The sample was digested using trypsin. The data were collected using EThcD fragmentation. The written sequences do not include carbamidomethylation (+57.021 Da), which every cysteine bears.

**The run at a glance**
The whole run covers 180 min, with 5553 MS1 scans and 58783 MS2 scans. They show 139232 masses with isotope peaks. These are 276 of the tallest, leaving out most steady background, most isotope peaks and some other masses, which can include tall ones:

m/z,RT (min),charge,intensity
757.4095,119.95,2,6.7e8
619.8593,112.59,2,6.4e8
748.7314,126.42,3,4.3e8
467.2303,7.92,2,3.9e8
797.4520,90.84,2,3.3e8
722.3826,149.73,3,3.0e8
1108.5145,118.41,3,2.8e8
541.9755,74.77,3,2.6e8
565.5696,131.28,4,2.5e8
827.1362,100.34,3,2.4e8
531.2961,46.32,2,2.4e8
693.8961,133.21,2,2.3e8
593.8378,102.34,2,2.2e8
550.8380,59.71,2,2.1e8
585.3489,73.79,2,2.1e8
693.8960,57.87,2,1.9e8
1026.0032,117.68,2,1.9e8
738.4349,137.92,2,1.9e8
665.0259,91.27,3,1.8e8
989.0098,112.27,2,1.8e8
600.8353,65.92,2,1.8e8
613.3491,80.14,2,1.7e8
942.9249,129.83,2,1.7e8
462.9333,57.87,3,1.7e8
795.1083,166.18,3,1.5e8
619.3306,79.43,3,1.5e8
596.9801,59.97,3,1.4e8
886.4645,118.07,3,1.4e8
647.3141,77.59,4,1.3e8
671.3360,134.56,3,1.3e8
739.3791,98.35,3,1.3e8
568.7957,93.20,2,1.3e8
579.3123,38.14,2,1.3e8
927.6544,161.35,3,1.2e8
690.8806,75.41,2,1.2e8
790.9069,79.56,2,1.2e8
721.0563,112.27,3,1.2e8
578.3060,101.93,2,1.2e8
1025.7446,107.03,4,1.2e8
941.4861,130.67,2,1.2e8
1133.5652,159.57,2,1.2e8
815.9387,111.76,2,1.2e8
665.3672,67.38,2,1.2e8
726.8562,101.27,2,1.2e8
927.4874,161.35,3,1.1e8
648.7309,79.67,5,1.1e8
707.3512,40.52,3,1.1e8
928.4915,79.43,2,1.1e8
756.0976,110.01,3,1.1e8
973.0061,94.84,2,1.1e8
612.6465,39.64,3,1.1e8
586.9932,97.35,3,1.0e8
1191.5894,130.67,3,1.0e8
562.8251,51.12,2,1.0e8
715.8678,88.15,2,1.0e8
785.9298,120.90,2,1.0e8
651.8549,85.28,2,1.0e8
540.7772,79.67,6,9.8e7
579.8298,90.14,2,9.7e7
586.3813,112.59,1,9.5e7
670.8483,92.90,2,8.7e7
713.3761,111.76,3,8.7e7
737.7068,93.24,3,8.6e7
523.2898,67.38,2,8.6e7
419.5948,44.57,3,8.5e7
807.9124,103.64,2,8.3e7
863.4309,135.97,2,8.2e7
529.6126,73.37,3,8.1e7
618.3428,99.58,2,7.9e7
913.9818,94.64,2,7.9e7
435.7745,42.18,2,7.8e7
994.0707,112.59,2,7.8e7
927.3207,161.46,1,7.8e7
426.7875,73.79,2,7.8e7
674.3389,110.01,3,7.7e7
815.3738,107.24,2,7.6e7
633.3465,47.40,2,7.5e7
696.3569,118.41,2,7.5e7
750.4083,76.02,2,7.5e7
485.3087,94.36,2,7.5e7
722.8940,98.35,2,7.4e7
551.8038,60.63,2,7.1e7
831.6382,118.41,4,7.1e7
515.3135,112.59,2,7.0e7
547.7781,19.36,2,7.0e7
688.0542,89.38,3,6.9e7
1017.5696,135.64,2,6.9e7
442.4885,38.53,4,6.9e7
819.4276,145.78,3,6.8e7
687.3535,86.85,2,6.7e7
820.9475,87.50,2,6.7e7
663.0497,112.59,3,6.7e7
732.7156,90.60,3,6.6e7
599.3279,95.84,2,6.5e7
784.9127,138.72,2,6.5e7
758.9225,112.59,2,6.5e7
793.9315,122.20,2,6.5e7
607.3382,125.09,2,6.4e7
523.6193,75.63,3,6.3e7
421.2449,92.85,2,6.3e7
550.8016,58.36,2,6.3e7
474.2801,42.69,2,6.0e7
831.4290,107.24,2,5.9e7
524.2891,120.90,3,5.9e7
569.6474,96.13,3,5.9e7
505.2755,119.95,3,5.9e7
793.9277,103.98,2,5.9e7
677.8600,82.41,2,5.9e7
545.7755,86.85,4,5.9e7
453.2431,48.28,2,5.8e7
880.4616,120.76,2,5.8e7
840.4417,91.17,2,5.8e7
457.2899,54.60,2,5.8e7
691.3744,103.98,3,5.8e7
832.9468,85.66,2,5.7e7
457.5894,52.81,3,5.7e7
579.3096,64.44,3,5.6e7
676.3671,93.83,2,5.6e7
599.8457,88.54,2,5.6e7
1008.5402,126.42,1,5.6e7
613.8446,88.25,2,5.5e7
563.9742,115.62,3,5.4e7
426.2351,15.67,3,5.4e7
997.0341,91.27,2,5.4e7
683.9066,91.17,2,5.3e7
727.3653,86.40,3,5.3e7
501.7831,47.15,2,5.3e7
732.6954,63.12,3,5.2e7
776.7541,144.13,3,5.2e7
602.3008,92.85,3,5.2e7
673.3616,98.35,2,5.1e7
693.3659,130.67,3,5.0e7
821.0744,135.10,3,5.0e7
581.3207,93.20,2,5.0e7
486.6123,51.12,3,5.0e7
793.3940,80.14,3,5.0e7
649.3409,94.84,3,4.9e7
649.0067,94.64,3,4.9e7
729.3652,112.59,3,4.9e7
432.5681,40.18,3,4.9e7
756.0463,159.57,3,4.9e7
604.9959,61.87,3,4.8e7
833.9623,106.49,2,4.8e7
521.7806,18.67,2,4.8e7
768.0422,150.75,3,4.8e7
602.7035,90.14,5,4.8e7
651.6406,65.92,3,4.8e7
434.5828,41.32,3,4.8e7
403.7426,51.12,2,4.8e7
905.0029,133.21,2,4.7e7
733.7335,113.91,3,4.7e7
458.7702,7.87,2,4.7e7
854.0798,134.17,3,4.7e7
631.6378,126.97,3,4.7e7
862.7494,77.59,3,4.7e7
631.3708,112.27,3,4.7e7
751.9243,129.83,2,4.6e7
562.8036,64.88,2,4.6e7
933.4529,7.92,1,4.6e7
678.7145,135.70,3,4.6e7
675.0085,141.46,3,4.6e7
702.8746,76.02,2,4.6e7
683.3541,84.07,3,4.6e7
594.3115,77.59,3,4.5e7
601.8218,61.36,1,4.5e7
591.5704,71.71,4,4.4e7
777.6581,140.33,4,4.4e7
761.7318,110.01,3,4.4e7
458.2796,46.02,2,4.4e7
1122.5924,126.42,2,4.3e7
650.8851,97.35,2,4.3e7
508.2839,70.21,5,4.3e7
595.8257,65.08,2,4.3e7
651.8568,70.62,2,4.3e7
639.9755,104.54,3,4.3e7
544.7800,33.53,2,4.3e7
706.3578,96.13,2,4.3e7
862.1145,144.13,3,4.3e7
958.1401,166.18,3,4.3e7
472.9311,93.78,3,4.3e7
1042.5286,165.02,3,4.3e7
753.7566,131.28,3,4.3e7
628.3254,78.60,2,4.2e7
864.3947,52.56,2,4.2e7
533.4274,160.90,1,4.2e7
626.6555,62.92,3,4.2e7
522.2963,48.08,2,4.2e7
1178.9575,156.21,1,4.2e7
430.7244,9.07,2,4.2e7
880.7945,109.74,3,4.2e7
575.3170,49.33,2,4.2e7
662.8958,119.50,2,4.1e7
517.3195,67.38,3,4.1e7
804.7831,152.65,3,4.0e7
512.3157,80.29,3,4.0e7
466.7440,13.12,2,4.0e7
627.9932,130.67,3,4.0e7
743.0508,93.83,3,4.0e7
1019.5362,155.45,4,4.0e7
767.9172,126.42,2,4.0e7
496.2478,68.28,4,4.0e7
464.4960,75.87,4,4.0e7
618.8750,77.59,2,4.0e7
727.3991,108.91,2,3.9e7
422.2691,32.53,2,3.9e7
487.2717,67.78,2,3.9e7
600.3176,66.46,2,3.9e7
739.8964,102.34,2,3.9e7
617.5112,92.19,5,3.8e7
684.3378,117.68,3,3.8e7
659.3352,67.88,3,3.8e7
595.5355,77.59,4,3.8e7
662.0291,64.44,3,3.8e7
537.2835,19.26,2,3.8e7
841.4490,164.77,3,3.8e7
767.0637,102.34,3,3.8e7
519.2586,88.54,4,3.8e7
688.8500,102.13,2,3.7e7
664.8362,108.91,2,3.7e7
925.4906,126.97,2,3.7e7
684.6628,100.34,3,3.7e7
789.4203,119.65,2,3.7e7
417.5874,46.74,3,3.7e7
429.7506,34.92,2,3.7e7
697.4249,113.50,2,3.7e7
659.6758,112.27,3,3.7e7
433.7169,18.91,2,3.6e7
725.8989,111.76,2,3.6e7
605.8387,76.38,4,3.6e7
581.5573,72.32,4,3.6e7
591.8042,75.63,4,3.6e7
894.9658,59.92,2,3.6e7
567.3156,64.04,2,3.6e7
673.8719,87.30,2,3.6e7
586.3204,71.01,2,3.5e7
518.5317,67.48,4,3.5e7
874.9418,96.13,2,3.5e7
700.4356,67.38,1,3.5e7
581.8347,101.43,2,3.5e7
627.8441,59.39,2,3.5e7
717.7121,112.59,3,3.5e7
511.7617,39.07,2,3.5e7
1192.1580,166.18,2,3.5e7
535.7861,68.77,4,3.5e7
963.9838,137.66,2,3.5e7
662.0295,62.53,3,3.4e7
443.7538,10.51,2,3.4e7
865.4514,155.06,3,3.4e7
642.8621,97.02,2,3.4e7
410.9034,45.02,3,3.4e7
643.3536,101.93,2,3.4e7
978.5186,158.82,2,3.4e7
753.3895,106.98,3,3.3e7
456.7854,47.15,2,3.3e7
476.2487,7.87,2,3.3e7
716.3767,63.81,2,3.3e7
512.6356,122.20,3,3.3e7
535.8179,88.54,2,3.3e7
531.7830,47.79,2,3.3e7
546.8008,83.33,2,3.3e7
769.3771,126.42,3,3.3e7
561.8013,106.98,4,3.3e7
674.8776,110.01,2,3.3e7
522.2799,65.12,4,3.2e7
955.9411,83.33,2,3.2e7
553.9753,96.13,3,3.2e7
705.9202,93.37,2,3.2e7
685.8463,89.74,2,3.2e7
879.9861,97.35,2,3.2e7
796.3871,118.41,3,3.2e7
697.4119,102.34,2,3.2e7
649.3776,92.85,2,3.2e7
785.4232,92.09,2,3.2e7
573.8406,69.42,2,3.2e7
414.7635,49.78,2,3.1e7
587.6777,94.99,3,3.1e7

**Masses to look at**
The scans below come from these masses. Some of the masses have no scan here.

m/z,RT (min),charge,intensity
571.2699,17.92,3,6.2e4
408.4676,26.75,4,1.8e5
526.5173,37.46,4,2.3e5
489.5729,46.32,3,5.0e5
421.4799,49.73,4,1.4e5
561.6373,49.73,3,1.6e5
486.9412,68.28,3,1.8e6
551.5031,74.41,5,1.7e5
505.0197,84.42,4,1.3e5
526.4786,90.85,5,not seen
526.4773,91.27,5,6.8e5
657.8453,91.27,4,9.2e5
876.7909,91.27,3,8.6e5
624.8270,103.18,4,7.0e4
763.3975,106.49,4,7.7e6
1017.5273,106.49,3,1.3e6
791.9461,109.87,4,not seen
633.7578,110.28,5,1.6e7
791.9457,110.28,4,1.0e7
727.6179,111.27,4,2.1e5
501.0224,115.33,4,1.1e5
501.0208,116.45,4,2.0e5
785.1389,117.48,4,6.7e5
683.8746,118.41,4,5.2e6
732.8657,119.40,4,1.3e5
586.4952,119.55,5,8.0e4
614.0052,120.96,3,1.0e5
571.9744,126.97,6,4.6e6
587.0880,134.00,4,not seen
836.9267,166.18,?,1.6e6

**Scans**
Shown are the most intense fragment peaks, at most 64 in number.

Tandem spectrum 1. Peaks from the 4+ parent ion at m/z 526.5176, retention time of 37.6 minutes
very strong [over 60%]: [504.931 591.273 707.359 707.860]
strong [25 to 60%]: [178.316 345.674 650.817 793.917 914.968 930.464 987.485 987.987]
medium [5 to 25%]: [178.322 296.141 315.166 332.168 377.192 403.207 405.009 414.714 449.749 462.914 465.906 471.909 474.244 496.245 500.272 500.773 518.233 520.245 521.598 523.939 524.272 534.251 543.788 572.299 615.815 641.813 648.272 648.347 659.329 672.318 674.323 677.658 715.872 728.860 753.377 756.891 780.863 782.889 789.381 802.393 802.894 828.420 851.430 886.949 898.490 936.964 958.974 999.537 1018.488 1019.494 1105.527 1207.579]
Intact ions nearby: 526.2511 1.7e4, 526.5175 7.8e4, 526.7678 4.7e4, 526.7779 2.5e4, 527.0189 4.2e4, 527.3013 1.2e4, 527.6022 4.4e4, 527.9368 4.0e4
Potential peptides:
1. GSNKPFLHTSGSSIVGDASGGK: 99%
Annotation: 591.273 y7, 707.860 b14^2+ iso1, 707.359 b14^2+, 504.931 b15^3+, 987.987 c21^2+ iso1, 345.674 y8^2+, 987.485 c21^2+, 650.817 b13^2+, 914.968 z19^2+, 793.917 c16^2+, 930.464 c19^2+, 851.430 c17^2+, 543.788 c10^2+, 886.949 c18^2+, 999.537 c9, 471.909 b14^3+, 958.974 c20^2+, 534.251 y6, 403.207 z5, 572.299 c11^2+, 615.815 c12^2+, 672.318 z15^2+, 524.272 b16^3+ iso1, 500.773 c9^2+ iso1, 500.272 c9^2+, 523.939 b16^3+, 641.813 b13-H2O^2+, 1019.494 z12+H, 659.329 c13^2+, 728.860 z16^2+, 715.872 c14^2+, 518.233 z6, 449.749 c8^2+, 674.323 z8, 296.141 y7^2+, 802.894 z17^2+ iso1, 1207.579 z14+H, 648.347 c6, 332.168 z4, 1105.527 z13, 1018.488 z12, 802.393 z17^2+, 756.891 b15^2+, 898.490 c8

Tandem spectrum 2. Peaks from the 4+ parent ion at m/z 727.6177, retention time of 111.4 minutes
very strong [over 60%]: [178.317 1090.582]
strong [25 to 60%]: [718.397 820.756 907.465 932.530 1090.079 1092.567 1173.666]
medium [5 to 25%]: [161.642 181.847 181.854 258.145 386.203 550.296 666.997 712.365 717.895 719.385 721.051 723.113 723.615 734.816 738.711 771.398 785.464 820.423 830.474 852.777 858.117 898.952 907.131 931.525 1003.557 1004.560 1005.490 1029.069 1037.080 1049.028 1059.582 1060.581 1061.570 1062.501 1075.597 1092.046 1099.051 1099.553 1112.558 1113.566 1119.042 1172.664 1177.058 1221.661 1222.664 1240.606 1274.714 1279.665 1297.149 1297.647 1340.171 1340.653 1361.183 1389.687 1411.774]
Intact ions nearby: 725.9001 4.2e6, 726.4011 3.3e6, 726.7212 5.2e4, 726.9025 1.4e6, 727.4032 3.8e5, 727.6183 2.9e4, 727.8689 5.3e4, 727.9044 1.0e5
Potential peptides:
1. DGYLFVTLGENNDRPTAQDLDKLQGK: 99%
Annotation: 820.756 y22^3+ iso1, 907.465 z24^3+ iso1, 1297.647 c23^2+ iso1, 1240.606 c22^2+, 852.777 z23^3+, 820.423 y22^3+, 1389.687 c25^2+, 907.131 z24^3+, 858.117 y23^3+, 1099.553 z20^2+ iso1, 898.952 z16^2+, 1062.501 c19^2+, 771.398 y21^3+, 666.997 y18^3+, 1119.042 c20^2+, 1113.566 c10 iso1, 1340.653 c12, 1112.558 c10, 712.365 c6, 723.113 precursor-H2O^4+, 785.464 z7, 1099.051 z20^2+, 1361.183 c24^2+, 1297.149 c23^2+, 550.296 z10^2+

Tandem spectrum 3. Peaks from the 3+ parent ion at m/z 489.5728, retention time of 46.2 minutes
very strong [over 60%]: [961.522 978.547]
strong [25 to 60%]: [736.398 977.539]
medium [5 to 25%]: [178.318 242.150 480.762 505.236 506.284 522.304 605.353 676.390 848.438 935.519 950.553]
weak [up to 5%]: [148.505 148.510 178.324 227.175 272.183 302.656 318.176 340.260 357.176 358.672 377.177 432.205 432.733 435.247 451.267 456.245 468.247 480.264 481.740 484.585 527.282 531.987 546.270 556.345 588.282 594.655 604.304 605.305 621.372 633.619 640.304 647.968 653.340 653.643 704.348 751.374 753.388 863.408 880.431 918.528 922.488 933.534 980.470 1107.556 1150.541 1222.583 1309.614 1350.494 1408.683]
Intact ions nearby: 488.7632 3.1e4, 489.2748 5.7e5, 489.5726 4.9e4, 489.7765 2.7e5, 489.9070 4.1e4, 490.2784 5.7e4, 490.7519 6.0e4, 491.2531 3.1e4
Potential peptides:
1. KGDTWQFVQDSR: 90%
Annotation: 505.236 y4, 863.408 b7, 1309.614 c11, 751.374 y6, 481.740 b8^2+, 1107.556 c9, 605.305 c5, 432.205 b7^2+, 604.304 y5, 880.431 c7, 1150.541 z9, 302.656 y5^2+, 358.672 b6^2+, 377.177 y3, 318.176 c3, 588.282 b5, 1222.583 c10
Likely co-fragmented peptide: IQDVAYLR (2+), giving 242.150 b2, 357.176 b3, 451.267 y3, 456.245 b4, 522.304 y4, 527.282 b5, 621.372 y5, 736.398 y6

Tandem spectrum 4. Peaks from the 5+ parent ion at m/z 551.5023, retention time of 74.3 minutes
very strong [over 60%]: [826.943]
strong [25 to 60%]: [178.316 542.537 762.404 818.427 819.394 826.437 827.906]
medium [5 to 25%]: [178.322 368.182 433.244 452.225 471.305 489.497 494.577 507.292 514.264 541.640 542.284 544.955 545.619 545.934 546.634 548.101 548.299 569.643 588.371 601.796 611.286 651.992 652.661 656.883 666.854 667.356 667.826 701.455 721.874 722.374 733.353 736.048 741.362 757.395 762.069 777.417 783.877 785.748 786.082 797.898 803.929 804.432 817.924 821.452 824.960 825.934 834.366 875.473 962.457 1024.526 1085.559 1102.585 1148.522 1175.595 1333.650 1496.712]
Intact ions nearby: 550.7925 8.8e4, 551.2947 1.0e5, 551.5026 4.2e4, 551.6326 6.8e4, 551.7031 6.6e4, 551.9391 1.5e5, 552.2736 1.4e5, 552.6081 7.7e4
Potential peptides:
1. QIAPNKHWNQAHEATVQVITAGLVK: 90%
Annotation: 762.404 c20^3+ iso1, 588.371 y6, 786.082 c21^3+ iso1, 762.069 c20^3+, 875.473 c24^3+, 701.455 y7, 722.374 c12^2+ iso1, 785.748 c21^3+, 548.101 precursor-NH3^5+, 471.305 z5, 721.874 c12^2+, 651.992 b17^3+, 656.883 z13^2+, 548.299 precursor-NH3^5+ iso1, 824.960 z16^2+

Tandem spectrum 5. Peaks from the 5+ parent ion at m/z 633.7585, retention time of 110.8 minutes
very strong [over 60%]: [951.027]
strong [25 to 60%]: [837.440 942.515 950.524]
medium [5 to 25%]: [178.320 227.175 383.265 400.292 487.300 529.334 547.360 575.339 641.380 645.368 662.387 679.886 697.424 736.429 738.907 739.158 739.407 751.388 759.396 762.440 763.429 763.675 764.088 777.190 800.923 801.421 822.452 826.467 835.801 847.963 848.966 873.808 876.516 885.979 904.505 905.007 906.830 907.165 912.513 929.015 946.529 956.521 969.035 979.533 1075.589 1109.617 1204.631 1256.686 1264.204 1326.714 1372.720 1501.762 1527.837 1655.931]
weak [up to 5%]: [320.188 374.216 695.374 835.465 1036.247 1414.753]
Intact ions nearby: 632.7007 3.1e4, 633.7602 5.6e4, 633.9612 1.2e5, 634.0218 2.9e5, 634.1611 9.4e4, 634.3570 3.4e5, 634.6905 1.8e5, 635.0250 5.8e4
Potential peptides:
1. VLAFVDTIKPEQIDGKEGIEIITRPGTPK: 90%
Annotation: 951.027 c17^2+, 942.515 b17^2+, 641.380 y12^2+, 907.165 z25^3+ iso1, 946.529 c26^3+, 739.407 y7-NH3, 905.007 z17^2+ iso1, 979.533 c18^2+, 227.175 internal II, 873.808 z24^3+, 662.387 c6, 547.360 c5, 835.801 z23^3+ iso1, 764.088 z21^3+, 736.429 c13^2+, 763.429 c7, 679.886 c12^2+, 822.452 c15^2+, 847.963 z16^2+, 876.516 c8, 906.830 z25^3+, 912.513 y17^2+, 1264.204 c23^2+, 904.505 z17^2+, 320.188 z6^2+, 835.465 z23^3+

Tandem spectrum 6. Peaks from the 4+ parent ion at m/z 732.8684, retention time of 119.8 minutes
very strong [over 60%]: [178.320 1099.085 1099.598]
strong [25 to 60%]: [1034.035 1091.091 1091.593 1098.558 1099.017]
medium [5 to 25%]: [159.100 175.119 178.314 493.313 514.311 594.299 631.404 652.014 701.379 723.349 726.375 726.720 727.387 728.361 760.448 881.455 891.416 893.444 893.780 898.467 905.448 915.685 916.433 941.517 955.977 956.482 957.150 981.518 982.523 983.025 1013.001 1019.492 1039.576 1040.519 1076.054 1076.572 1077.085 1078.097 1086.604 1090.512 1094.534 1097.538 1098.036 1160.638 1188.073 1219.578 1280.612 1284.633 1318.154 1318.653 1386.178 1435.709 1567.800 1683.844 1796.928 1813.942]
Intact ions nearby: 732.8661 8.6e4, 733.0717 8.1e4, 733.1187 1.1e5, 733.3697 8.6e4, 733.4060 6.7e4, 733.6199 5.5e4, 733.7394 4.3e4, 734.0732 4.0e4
Potential peptides:
1. YALKDQDALLNPDHIADNYWFLHR: 90%
Annotation: 893.780 z22^3+ iso1, 1098.036 z18^2+ iso1, 1318.653 z10, 159.100 z1, 956.482 y15^2+ iso1, 1013.001 c18^2+, 893.444 z22^3+, 891.416 z14^2+, 1019.492 z7, 493.313 c4, 1386.178 c23^2+, 728.361 z11^2+, 898.467 c16^2+, 1097.538 z18^2+, 881.455 b16-NH3^2+, 175.119 y1, 1094.534 c19^2+, 955.977 y15^2+

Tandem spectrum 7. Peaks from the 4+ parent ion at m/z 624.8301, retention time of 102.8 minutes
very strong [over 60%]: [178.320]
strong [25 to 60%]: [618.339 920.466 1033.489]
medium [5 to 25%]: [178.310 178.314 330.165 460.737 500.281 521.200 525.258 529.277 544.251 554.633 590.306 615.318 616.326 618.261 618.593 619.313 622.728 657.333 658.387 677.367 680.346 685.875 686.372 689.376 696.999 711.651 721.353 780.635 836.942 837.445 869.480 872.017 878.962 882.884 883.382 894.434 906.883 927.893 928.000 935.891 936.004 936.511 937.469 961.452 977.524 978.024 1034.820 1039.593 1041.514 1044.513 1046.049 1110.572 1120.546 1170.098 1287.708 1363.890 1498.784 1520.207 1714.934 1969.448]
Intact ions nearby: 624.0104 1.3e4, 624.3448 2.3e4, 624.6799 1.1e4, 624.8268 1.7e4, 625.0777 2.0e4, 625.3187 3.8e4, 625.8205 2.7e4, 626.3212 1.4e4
Potential peptides: no reliable match

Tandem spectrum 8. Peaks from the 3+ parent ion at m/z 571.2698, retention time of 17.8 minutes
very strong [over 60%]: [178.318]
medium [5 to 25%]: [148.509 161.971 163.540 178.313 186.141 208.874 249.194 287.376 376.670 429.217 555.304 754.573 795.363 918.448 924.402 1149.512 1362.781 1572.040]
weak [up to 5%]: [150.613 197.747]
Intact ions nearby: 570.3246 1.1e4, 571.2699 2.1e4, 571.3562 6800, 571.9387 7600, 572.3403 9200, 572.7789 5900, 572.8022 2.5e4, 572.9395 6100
Potential peptides:
1. RAYFYAEQAHDGQR: 60%
2. anything else: 40%
Annotation: 924.402 z8, 795.363 z7, 555.304 c4, 918.448 c7

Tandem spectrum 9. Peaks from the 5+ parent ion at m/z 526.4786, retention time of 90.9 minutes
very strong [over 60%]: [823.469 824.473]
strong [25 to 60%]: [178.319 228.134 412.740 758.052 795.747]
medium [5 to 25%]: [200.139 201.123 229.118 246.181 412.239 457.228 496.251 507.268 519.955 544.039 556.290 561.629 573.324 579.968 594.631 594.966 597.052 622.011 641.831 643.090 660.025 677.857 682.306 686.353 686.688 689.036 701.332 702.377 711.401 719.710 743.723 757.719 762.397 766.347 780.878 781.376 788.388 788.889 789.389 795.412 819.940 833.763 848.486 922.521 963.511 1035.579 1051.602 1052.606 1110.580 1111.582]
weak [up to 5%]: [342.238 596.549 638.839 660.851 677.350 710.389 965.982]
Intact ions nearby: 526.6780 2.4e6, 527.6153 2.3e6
Potential peptides:
1. VELDVKFDFDKSVVKPNSYGDVK: 99%
Annotation: 795.747 z21^3+ iso1, 758.052 z20^3+ iso1, 819.940 c14^2+, 762.397 c20^3+, 686.688 z18^3+ iso1, 795.412 z21^3+, 622.011 c16^3+, 496.251 z9^2+, 963.511 c8, 594.966 z16^3+ iso1, 757.719 z20^3+, 660.025 c17^3+, 573.324 c5, 229.118 b2, 686.353 z18^3+, 848.486 c7, 594.631 z16^3+, 1111.582 c9 iso1, 766.347 z7, 1110.580 c9, 246.181 y2, 689.036 c18^3+, 702.377 y13-NH3^2+, 833.763 c22^3+, 561.629 y15^3+, 201.123 a2, 507.268 z14^3+, 677.857 c11^2+ iso1, 457.228 b4, 638.839 z12^2+, 677.350 c11^2+

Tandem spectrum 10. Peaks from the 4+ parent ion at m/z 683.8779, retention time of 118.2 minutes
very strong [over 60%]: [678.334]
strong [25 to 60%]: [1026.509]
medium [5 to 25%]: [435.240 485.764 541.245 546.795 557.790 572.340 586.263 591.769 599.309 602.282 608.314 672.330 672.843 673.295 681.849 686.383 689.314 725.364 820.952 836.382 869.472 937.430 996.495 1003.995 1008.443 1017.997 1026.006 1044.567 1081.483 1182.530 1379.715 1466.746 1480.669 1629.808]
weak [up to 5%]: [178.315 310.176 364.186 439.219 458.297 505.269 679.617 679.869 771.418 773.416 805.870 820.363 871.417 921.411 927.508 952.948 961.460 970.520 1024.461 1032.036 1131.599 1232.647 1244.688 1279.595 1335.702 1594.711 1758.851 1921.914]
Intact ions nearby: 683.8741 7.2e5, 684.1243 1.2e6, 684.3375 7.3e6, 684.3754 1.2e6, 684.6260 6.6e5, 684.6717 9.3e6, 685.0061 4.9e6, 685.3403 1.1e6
Potential peptides:
1. RVVYDFVNVVNGEANLQQALIKDK: 90%
Annotation: 820.952 y15^2+, 546.795 b9^2+, 927.508 y17^2+, 1032.036 c18^2+, 679.617 precursor-NH3^4+, 771.418 y14^2+, 679.869 precursor-NH3^4+ iso1, 1244.688 c22^2+

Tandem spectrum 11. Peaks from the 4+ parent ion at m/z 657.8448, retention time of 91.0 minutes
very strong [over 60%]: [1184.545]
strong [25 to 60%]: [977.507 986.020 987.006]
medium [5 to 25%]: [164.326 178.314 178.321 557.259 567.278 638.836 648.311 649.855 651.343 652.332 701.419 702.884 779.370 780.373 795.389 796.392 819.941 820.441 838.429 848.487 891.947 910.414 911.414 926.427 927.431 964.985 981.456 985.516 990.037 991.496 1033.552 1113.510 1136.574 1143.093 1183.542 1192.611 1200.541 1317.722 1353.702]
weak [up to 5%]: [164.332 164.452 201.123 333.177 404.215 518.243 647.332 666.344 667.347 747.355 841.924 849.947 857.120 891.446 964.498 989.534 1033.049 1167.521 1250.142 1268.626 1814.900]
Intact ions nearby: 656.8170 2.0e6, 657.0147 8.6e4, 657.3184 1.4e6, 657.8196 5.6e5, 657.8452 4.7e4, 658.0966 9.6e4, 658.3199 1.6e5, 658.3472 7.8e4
The same neutral mass as scan 9, in a different charge state and at about the same time. Shared peaks include that scan's c7, c14^2+ and z12^2+.
Potential peptides:
1. VELDVKFDFDKSVVKPNSYGDVK: 99%
Annotation: 964.985 z17^2+, 820.441 c14^2+ iso1, 1143.093 c20^2+, 1033.552 c18^2+ iso1, 990.037 c17^2+ iso1, 701.419 c6, 702.884 z13^2+, 1353.702 c11, 991.496 z9, 638.836 z12^2+, 819.941 c14^2+, 1192.611 z21^2+, 891.947 z16^2+ iso1, 848.487 c7, 838.429 z22^3+, 989.534 c17^2+, 201.123 a2, 891.446 z16^2+, 1033.049 c18^2+, 1250.142 c22^2+
Likely co-fragmented peptide: ISWMEVYAGEK (2+), giving 333.177 y3, 404.215 y4, 518.243 b4, 567.278 y5, 666.344 y6, 795.389 y7, 926.427 y8

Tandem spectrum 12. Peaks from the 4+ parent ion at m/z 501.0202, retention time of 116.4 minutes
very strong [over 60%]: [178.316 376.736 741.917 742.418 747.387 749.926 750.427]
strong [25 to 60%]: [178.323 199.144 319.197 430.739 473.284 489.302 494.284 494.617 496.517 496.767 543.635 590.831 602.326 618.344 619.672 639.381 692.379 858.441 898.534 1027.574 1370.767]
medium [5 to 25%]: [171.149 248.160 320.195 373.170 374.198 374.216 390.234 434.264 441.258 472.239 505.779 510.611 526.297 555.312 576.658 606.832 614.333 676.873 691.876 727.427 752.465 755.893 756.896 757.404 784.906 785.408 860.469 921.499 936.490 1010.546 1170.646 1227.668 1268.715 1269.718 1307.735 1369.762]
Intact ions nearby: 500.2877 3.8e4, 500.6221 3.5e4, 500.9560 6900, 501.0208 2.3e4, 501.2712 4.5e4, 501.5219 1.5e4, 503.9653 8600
Potential peptides:
1. GSEVVGMIHTLLGAEGFRK: 50%
2. GSEVVGMLHTLLGAEGFRK: 50%
Annotation under the best match: 858.441 c17^2+, 496.767 precursor-NH3^4+, 543.635 y15^3+, 619.672 y17^3+, 496.517 precursor-H2O^4+, 936.490 c18^2+, 576.658 y16^3+, 757.404 z14^2+, 510.611 y14^3+, 691.876 c14^2+, 606.832 z11^2+, 614.333 z17^3+, 472.239 b5, 373.170 b4, 756.896 y14-NH3^2+, 434.264 z3, 784.906 c16^2+
Likely co-fragmented peptide: VVGGAAALLEEVAATK (3+), giving 199.144 b2, 248.160 y2, 319.197 y3, 390.234 y4, 489.302 y5, 526.297 b7, 618.344 y6, 639.381 b8, 747.387 y7, 752.465 b9, 860.469 y8, 1010.546 b11

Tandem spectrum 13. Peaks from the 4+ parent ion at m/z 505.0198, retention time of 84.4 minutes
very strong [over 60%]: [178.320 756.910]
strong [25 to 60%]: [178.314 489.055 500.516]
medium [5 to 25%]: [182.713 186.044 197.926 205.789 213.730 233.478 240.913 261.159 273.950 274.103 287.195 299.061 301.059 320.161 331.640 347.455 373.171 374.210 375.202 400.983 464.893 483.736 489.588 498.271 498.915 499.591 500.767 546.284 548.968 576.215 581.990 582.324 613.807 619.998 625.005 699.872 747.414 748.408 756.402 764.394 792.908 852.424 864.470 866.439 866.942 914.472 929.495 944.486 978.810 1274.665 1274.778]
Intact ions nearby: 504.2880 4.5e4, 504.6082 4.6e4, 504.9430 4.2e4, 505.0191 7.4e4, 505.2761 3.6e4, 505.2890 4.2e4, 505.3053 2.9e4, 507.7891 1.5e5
Potential peptides:
1. GSEVVGM(+15.99)IHTLLGAEGFRK: 50%
2. GSEVVGM(+15.99)LHTLLGAEGFRK: 50%
Annotation under the best match: 500.516 precursor-H2O^4+, 866.942 c17^2+ iso1, 625.005 y17^3+, 699.872 c14^2+, 548.968 y15^3+, 866.439 c17^2+, 500.767 precursor-H2O^4+ iso1, 582.324 y16^3+ iso1, 287.195 z2, 944.486 c18^2+, 581.990 y16^3+, 792.908 c16^2+, 864.470 z16^2+, 546.284 c6, 373.171 b4, 274.103 b3

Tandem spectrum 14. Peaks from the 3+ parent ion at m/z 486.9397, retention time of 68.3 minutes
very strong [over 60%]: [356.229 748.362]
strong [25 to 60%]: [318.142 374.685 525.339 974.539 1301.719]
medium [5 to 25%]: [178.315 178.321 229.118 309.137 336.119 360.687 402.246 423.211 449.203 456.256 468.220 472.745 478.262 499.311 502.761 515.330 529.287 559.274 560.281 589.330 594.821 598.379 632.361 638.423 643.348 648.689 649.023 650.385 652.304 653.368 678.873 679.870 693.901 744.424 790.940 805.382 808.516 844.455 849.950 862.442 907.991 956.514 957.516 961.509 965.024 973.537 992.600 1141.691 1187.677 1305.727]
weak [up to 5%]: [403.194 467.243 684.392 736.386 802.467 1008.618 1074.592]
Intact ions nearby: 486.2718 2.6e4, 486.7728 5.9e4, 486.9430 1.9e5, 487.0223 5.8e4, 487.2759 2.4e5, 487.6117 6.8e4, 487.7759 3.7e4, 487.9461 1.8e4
Potential peptides:
1. HEPSSPLPVLLNR: 99%
Annotation: 356.229 y6^2+, 748.362 b7, 1301.719 c12, 318.142 b6^2+, 374.685 b7^2+, 961.509 c9, 1305.727 z12, 529.287 b10^2+, 402.246 y3, 652.304 c6, 515.330 y4, 1187.677 c11, 862.442 c8, 468.220 c4, 472.745 b9^2+, 499.311 z4, 808.516 z7, 653.368 z12^2+, 598.379 z5, 423.211 b8^2+, 992.600 z9, 309.137 b6-H2O^2+, 1074.592 c10, 1008.618 y9

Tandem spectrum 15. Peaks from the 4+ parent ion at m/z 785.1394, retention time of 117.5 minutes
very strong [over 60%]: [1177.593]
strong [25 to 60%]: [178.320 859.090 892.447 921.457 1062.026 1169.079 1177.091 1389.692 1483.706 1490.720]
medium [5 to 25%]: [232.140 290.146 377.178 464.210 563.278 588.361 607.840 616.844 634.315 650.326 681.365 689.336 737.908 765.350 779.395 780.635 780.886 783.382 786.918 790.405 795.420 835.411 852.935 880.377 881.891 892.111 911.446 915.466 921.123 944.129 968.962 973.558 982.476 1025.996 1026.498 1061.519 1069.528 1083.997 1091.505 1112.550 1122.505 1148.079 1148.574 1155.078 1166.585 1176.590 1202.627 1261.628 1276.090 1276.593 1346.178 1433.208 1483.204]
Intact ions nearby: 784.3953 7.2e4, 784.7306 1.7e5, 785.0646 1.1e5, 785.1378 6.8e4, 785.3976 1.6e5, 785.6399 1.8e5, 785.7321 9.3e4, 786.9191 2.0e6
Potential peptides:
1. RFPAVNASIDGGDIVYHGYSDIGVAVSSDR: 90%
Annotation: 1483.706 z29^2+ iso1, 921.457 b27^3+ iso1, 892.447 b26^3+ iso1, 859.090 b25^3+, 1490.720 c29^2+, 1389.692 c27^2+, 1433.208 c28^2+, 892.111 b26^3+, 921.123 b27^3+, 377.178 y3, 563.278 y5, 1483.204 z29^2+, 464.210 y4, 1346.178 c26^2+, 835.411 b24^3+, 634.315 y6, 1276.593 z25^2+ iso1, 783.382 b22^3+, 780.886 precursor-NH3^4+, 1091.505 y21^2+, 790.405 y8, 780.635 precursor-H2O^4+, 911.446 z17^2+, 1276.090 z25^2+, 1202.627 c12, 973.558 c9, 290.146 y2, 968.962 z18^2+, 588.361 c5, 915.466 c17^2+

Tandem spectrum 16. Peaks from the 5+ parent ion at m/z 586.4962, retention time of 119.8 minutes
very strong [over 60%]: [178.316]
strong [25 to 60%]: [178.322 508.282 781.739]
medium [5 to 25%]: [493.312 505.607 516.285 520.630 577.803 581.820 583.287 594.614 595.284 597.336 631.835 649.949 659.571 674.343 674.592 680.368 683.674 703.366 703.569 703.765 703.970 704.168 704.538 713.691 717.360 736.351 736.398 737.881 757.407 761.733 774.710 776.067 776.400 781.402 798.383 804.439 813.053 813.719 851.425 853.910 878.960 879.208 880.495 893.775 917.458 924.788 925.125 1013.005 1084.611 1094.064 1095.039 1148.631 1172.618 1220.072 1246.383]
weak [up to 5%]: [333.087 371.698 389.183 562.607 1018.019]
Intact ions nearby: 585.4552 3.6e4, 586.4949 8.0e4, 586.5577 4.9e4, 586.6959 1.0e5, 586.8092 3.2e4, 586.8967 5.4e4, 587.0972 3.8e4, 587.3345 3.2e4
Potential peptides:
1. YALKDQDALLNPDHIADNYWFLHR: 90%
Annotation: 813.053 z20^3+, 631.835 c11^2+, 736.398 c6, 774.710 z19^3+, 493.312 c4, 851.425 c7, 594.614 z14^3+, 1148.631 c10, 680.368 c12^2+, 737.881 c13^2+, 1013.005 c18^2+, 371.698 z5^2+

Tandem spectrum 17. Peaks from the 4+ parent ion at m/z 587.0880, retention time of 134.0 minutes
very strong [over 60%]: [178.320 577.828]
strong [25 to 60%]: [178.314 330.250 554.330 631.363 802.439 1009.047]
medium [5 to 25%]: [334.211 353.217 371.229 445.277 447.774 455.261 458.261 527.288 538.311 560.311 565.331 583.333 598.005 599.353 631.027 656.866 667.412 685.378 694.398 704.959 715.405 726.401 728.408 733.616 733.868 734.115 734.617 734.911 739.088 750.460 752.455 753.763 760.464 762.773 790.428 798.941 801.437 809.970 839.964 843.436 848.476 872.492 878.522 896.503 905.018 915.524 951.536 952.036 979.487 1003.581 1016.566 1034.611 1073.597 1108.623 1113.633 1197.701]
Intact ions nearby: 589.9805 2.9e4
Potential peptides:
1. ALKDWPDLLKDGVQVIVPNPK: 99%
Annotation: 1009.047 z18^2+, 631.363 b17^3+ iso1, 554.330 y5, 330.250 c3, 667.412 y6, 599.353 c10^2+, 455.261 y4, 598.005 b16^3+, 631.027 b17^3+, 952.036 z17^2+ iso1, 798.941 c14^2+, 560.311 b15^3+, 790.428 b14^2+, 527.288 b14^3+, 843.436 c7, 752.455 z14^2+, 656.866 c11^2+, 685.378 c12^2+, 750.460 z7, 839.964 b15^2+, 728.408 c6, 905.018 c16^2+, 734.911 c13^2+, 951.536 z17^2+, 445.277 c4, 1034.611 z10, 809.970 z15^2+, 848.476 c15^2+, 538.311 z5, 334.211 y6^2+, 583.333 y11^2+, 760.464 y14^2+, 726.401 b13^2+, 1108.623 c20^2+, 878.522 z8, 1197.701 c10, 447.774 y8^2+, 896.503 b16^2+

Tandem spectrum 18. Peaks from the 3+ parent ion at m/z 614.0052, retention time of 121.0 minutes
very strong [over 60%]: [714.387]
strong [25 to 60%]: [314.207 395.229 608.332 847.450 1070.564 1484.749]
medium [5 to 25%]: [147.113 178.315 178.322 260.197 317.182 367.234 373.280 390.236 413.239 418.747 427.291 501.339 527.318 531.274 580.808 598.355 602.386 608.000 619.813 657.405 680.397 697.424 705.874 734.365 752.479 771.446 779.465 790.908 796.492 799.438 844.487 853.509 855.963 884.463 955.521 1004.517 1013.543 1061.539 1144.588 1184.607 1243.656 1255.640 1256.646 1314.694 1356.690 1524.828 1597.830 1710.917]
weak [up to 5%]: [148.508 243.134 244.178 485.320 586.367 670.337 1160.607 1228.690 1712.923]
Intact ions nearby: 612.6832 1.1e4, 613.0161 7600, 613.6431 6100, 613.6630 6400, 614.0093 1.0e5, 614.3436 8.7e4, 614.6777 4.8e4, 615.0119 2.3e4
Potential peptides:
1. ELGIPAVVGCGNATQLLK: 99%
Annotation: 714.387 y14^2+, 395.229 b4-H2O, 1484.749 c15, 608.332 precursor-NH3^3+, 1070.564 c11, 147.113 y1, 771.446 z7, 580.808 y11^2+, 1061.539 y10, 608.000 precursor-H2O^3+, 531.274 y10^2+, 413.239 b4, 1356.690 c14, 367.234 internal PAVV, 680.397 b7, 697.424 c7, 1597.830 c16, 1184.607 c12, 853.509 c9, 844.487 y8, 1004.517 y9, 657.405 z6, 779.465 b8, 1314.694 z13, 1144.588 z11, 799.438 y16^2+, 317.182 c3, 1524.828 z15, 527.318 c5, 602.386 y5, 260.197 y2, 796.492 c8, 1710.917 c17, 1013.543 c10, 1243.656 z12, 705.874 y14-NH3^2+, 598.355 c6, 501.339 y4, 1256.646 c13 iso1, 1255.640 c13, 373.280 y3, 1160.607 y11, 586.367 z5, 243.134 b2, 244.178 z2, 485.320 z4

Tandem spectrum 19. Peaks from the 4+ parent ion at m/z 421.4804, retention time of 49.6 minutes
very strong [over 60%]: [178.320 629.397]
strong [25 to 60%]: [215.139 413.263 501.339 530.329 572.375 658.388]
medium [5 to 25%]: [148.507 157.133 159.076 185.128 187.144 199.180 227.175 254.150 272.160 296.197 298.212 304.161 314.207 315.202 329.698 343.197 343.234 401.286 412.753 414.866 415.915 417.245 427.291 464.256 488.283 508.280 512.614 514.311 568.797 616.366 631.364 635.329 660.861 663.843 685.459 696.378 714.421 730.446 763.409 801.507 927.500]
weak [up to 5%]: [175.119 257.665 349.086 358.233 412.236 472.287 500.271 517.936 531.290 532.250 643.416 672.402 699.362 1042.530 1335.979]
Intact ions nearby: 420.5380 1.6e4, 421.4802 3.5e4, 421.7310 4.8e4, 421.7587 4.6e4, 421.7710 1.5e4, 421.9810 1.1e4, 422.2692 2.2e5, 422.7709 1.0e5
Potential peptides:
1. FGAAAIHIEDQVGAKR: 99%
Annotation: 413.263 y4-H2O, 763.409 c15^2+, 512.614 y15^3+, 660.861 z12^2+, 663.843 c13^2+, 508.280 y9^2+, 635.329 c12^2+, 464.256 c9^2+, 927.500 c9, 568.797 z10^2+, 696.378 z13^2+, 531.290 b6, 699.362 c14^2+, 358.233 z3, 1042.530 c10, 257.665 z5^2+, 500.271 z9^2+, 175.119 y1

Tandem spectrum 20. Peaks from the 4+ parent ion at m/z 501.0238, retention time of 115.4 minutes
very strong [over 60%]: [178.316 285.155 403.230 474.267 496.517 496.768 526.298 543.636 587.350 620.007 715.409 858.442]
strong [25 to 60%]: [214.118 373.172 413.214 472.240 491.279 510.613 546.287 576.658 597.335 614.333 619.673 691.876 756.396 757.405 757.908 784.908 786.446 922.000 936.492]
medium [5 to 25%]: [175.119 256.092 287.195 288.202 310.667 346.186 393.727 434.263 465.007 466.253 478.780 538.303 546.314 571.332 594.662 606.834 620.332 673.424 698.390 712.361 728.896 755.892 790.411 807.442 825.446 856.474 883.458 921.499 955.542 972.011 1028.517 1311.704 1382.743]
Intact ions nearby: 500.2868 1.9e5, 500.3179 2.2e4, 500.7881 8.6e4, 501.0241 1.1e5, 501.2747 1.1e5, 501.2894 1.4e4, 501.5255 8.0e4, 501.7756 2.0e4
Potential peptides:
1. GSEVVGMIHTLLGAEGFRK: 45%
2. GSEVVGMLHTLLGAEGFRK: 45%
Annotation under the best match: 543.636 y15^3+, 858.442 c17^2+, 496.517 precursor-H2O^4+, 620.007 y17^3+ iso1, 496.768 precursor-NH3^4+, 936.492 c18^2+, 614.333 z17^3+, 619.673 y17^3+, 576.658 y16^3+, 510.613 y14^3+, 757.908 z14^2+ iso1, 472.240 b5, 691.876 c14^2+, 757.405 z14^2+, 756.396 c15^2+, 546.287 c6, 784.908 c16^2+, 373.172 b4, 620.332 z5, 346.186 z6^2+, 1311.704 c13, 287.195 z2, 606.834 z11^2+, 546.314 y10^2+, 256.092 b3-H2O, 790.411 c8, 1382.743 c14, 288.202 z2+H, 728.896 z13^2+, 434.263 z3, 1028.517 c10, 465.007 y17^4+, 310.667 z5^2+, 538.303 z10^2+, 856.474 z16^2+

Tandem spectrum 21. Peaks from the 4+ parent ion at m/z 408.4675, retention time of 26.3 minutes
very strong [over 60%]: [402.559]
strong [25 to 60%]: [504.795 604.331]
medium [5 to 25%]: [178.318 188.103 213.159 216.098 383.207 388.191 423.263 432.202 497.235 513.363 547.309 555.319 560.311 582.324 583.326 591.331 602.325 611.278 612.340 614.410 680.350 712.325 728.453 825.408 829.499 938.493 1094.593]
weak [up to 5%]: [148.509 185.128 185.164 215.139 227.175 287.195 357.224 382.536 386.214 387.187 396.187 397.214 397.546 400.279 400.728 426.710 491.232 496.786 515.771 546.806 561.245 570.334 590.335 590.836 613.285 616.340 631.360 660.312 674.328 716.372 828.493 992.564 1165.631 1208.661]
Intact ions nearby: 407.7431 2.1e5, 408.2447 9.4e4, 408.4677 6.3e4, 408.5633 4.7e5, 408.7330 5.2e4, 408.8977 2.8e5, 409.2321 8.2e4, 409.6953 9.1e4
Potential peptides: no confident match

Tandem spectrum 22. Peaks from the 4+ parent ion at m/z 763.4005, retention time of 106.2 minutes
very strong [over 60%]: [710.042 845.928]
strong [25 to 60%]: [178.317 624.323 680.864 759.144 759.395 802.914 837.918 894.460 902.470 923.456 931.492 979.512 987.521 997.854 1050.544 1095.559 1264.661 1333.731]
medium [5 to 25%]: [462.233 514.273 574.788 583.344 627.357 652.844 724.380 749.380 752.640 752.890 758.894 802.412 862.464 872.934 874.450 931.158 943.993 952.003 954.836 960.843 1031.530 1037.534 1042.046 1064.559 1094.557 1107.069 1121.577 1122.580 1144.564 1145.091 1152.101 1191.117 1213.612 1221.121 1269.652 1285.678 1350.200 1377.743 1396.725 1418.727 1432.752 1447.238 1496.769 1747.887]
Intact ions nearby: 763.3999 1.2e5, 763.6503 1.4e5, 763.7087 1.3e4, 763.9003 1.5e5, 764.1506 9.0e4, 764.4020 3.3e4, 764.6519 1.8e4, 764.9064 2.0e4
Potential peptides:
1. DGARPLDPTPGAVLSPADGAVSQLGPIEHGR: 98%
Annotation: 845.928 y17^2+, 710.042 y22^3+, 923.456 b9, 987.521 y20^2+, 1264.661 c13, 902.470 y18^2+, 837.918 z17^2+, 759.144 precursor-NH3^4+, 1095.559 c23^2+, 680.864 b14^2+, 759.395 precursor-NH3^4+ iso1, 624.323 b13^2+, 931.492 z28^3+ iso1, 802.914 y16^2+ iso1, 1094.557 c11, 758.894 precursor-H2O^4+, 802.412 y16^2+, 1377.743 c14, 1064.559 y22^2+, 724.380 b15^2+, 952.003 y19^2+, 1269.652 z26^2+, 627.357 c6, 1447.238 c30^2+, 462.233 b9^2+, 931.158 z28^3+, 1350.200 c28^2+, 954.836 z29^3+, 514.273 c5, 1221.121 y25^2+, 652.844 z13^2+, 1152.101 c24^2+, 1747.887 c18, 749.380 z7, 1418.727 c29^2+, 1037.534 c10, 862.464 z8, 1285.678 c27^2+, 1031.530 c22^2+, 574.788 b12^2+, 1107.069 z23^2+, 943.993 z19^2+, 874.450 c18^2+

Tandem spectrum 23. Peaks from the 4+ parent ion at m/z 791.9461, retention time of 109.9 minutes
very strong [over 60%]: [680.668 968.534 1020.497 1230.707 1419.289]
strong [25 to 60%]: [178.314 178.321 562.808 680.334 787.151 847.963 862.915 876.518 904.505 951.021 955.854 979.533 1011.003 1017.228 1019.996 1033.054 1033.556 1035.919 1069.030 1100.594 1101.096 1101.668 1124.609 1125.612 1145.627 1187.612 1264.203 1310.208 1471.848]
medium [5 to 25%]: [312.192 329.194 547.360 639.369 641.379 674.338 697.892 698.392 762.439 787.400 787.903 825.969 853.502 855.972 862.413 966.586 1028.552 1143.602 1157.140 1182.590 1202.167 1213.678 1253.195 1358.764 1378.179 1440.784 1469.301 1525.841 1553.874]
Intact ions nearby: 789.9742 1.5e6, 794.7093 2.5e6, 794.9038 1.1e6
Same neutral mass as scan 5, in a different charge state. Recurring here: that scan's c5, c8, c17^2+, c18^2+, c23^2+, y12^2+, z16^2+ and z17^2+.
Potential peptides:
1. VLAFVDTIKPEQIDGKEGIEIITRPGTPK: 99%
Annotation: 968.534 z18^2+, 1419.289 c26^2+, 1230.707 c11, 1033.556 z19^2+ iso1, 1145.627 z21^2+, 1101.096 c20^2+ iso1, 847.963 z16^2+, 1017.228 z28^3+, 1264.203 c23^2+, 1033.054 z19^2+, 955.854 z26^3+, 979.533 c18^2+, 1471.848 c13, 876.518 c8, 951.021 c17^2+, 1310.208 z24^2+, 1101.668 c10, 904.505 z17^2+, 1100.594 c20^2+, 547.360 c5, 639.369 z6, 1213.678 b11, 966.586 z9, 329.194 z3, 1358.764 c12, 641.379 y12^2+, 1157.140 c21^2+, 855.972 y16^2+, 853.502 z8, 698.392 z13^2+ iso1, 1202.167 z22^2+, 697.892 z13^2+

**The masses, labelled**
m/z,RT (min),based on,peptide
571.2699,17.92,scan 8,RAYFYAEQAHDGQR (uncertain)
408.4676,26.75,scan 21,unlabelled
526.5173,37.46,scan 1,GSNKPFLHTSGSSIVGDASGGK
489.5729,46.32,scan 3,KGDTWQFVQDSR
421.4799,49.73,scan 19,FGAAAIHIEDQVGAKR
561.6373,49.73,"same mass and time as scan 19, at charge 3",FGAAAIHIEDQVGAKR
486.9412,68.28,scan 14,HEPSSPLPVLLNR
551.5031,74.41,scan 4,QIAPNKHWNQAHEATVQVITAGLVK
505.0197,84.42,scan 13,GSEVVGM(+15.99)IHTLLGAEGFRK (I or L uncertain)
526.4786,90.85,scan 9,VELDVKFDFDKSVVKPNSYGDVK
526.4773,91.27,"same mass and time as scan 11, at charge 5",VELDVKFDFDKSVVKPNSYGDVK
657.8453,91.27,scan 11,VELDVKFDFDKSVVKPNSYGDVK
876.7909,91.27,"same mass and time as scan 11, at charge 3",VELDVKFDFDKSVVKPNSYGDVK
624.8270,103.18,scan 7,unlabelled
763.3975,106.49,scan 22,DGARPLDPTPGAVLSPADGAVSQLGPIEHGR
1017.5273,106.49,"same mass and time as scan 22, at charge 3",DGARPLDPTPGAVLSPADGAVSQLGPIEHGR
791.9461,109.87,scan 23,VLAFVDTIKPEQIDGKEGIEIITRPGTPK
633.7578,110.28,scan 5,VLAFVDTIKPEQIDGKEGIEIITRPGTPK
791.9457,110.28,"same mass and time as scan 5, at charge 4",VLAFVDTIKPEQIDGKEGIEIITRPGTPK
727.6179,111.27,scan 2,DGYLFVTLGENNDRPTAQDLDKLQGK
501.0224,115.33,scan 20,GSEVVGMIHTLLGAEGFRK (I or L uncertain)
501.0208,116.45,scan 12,GSEVVGMIHTLLGAEGFRK (I or L uncertain)
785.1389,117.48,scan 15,RFPAVNASIDGGDIVYHGYSDIGVAVSSDR
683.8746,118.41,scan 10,RVVYDFVNVVNGEANLQQALIKDK
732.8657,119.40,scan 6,YALKDQDALLNPDHIADNYWFLHR
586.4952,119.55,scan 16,YALKDQDALLNPDHIADNYWFLHR
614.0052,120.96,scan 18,ELGIPAVVGCGNATQLLK
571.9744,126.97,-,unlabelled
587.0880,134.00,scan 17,ALKDWPDLLKDGVQVIVPNPK
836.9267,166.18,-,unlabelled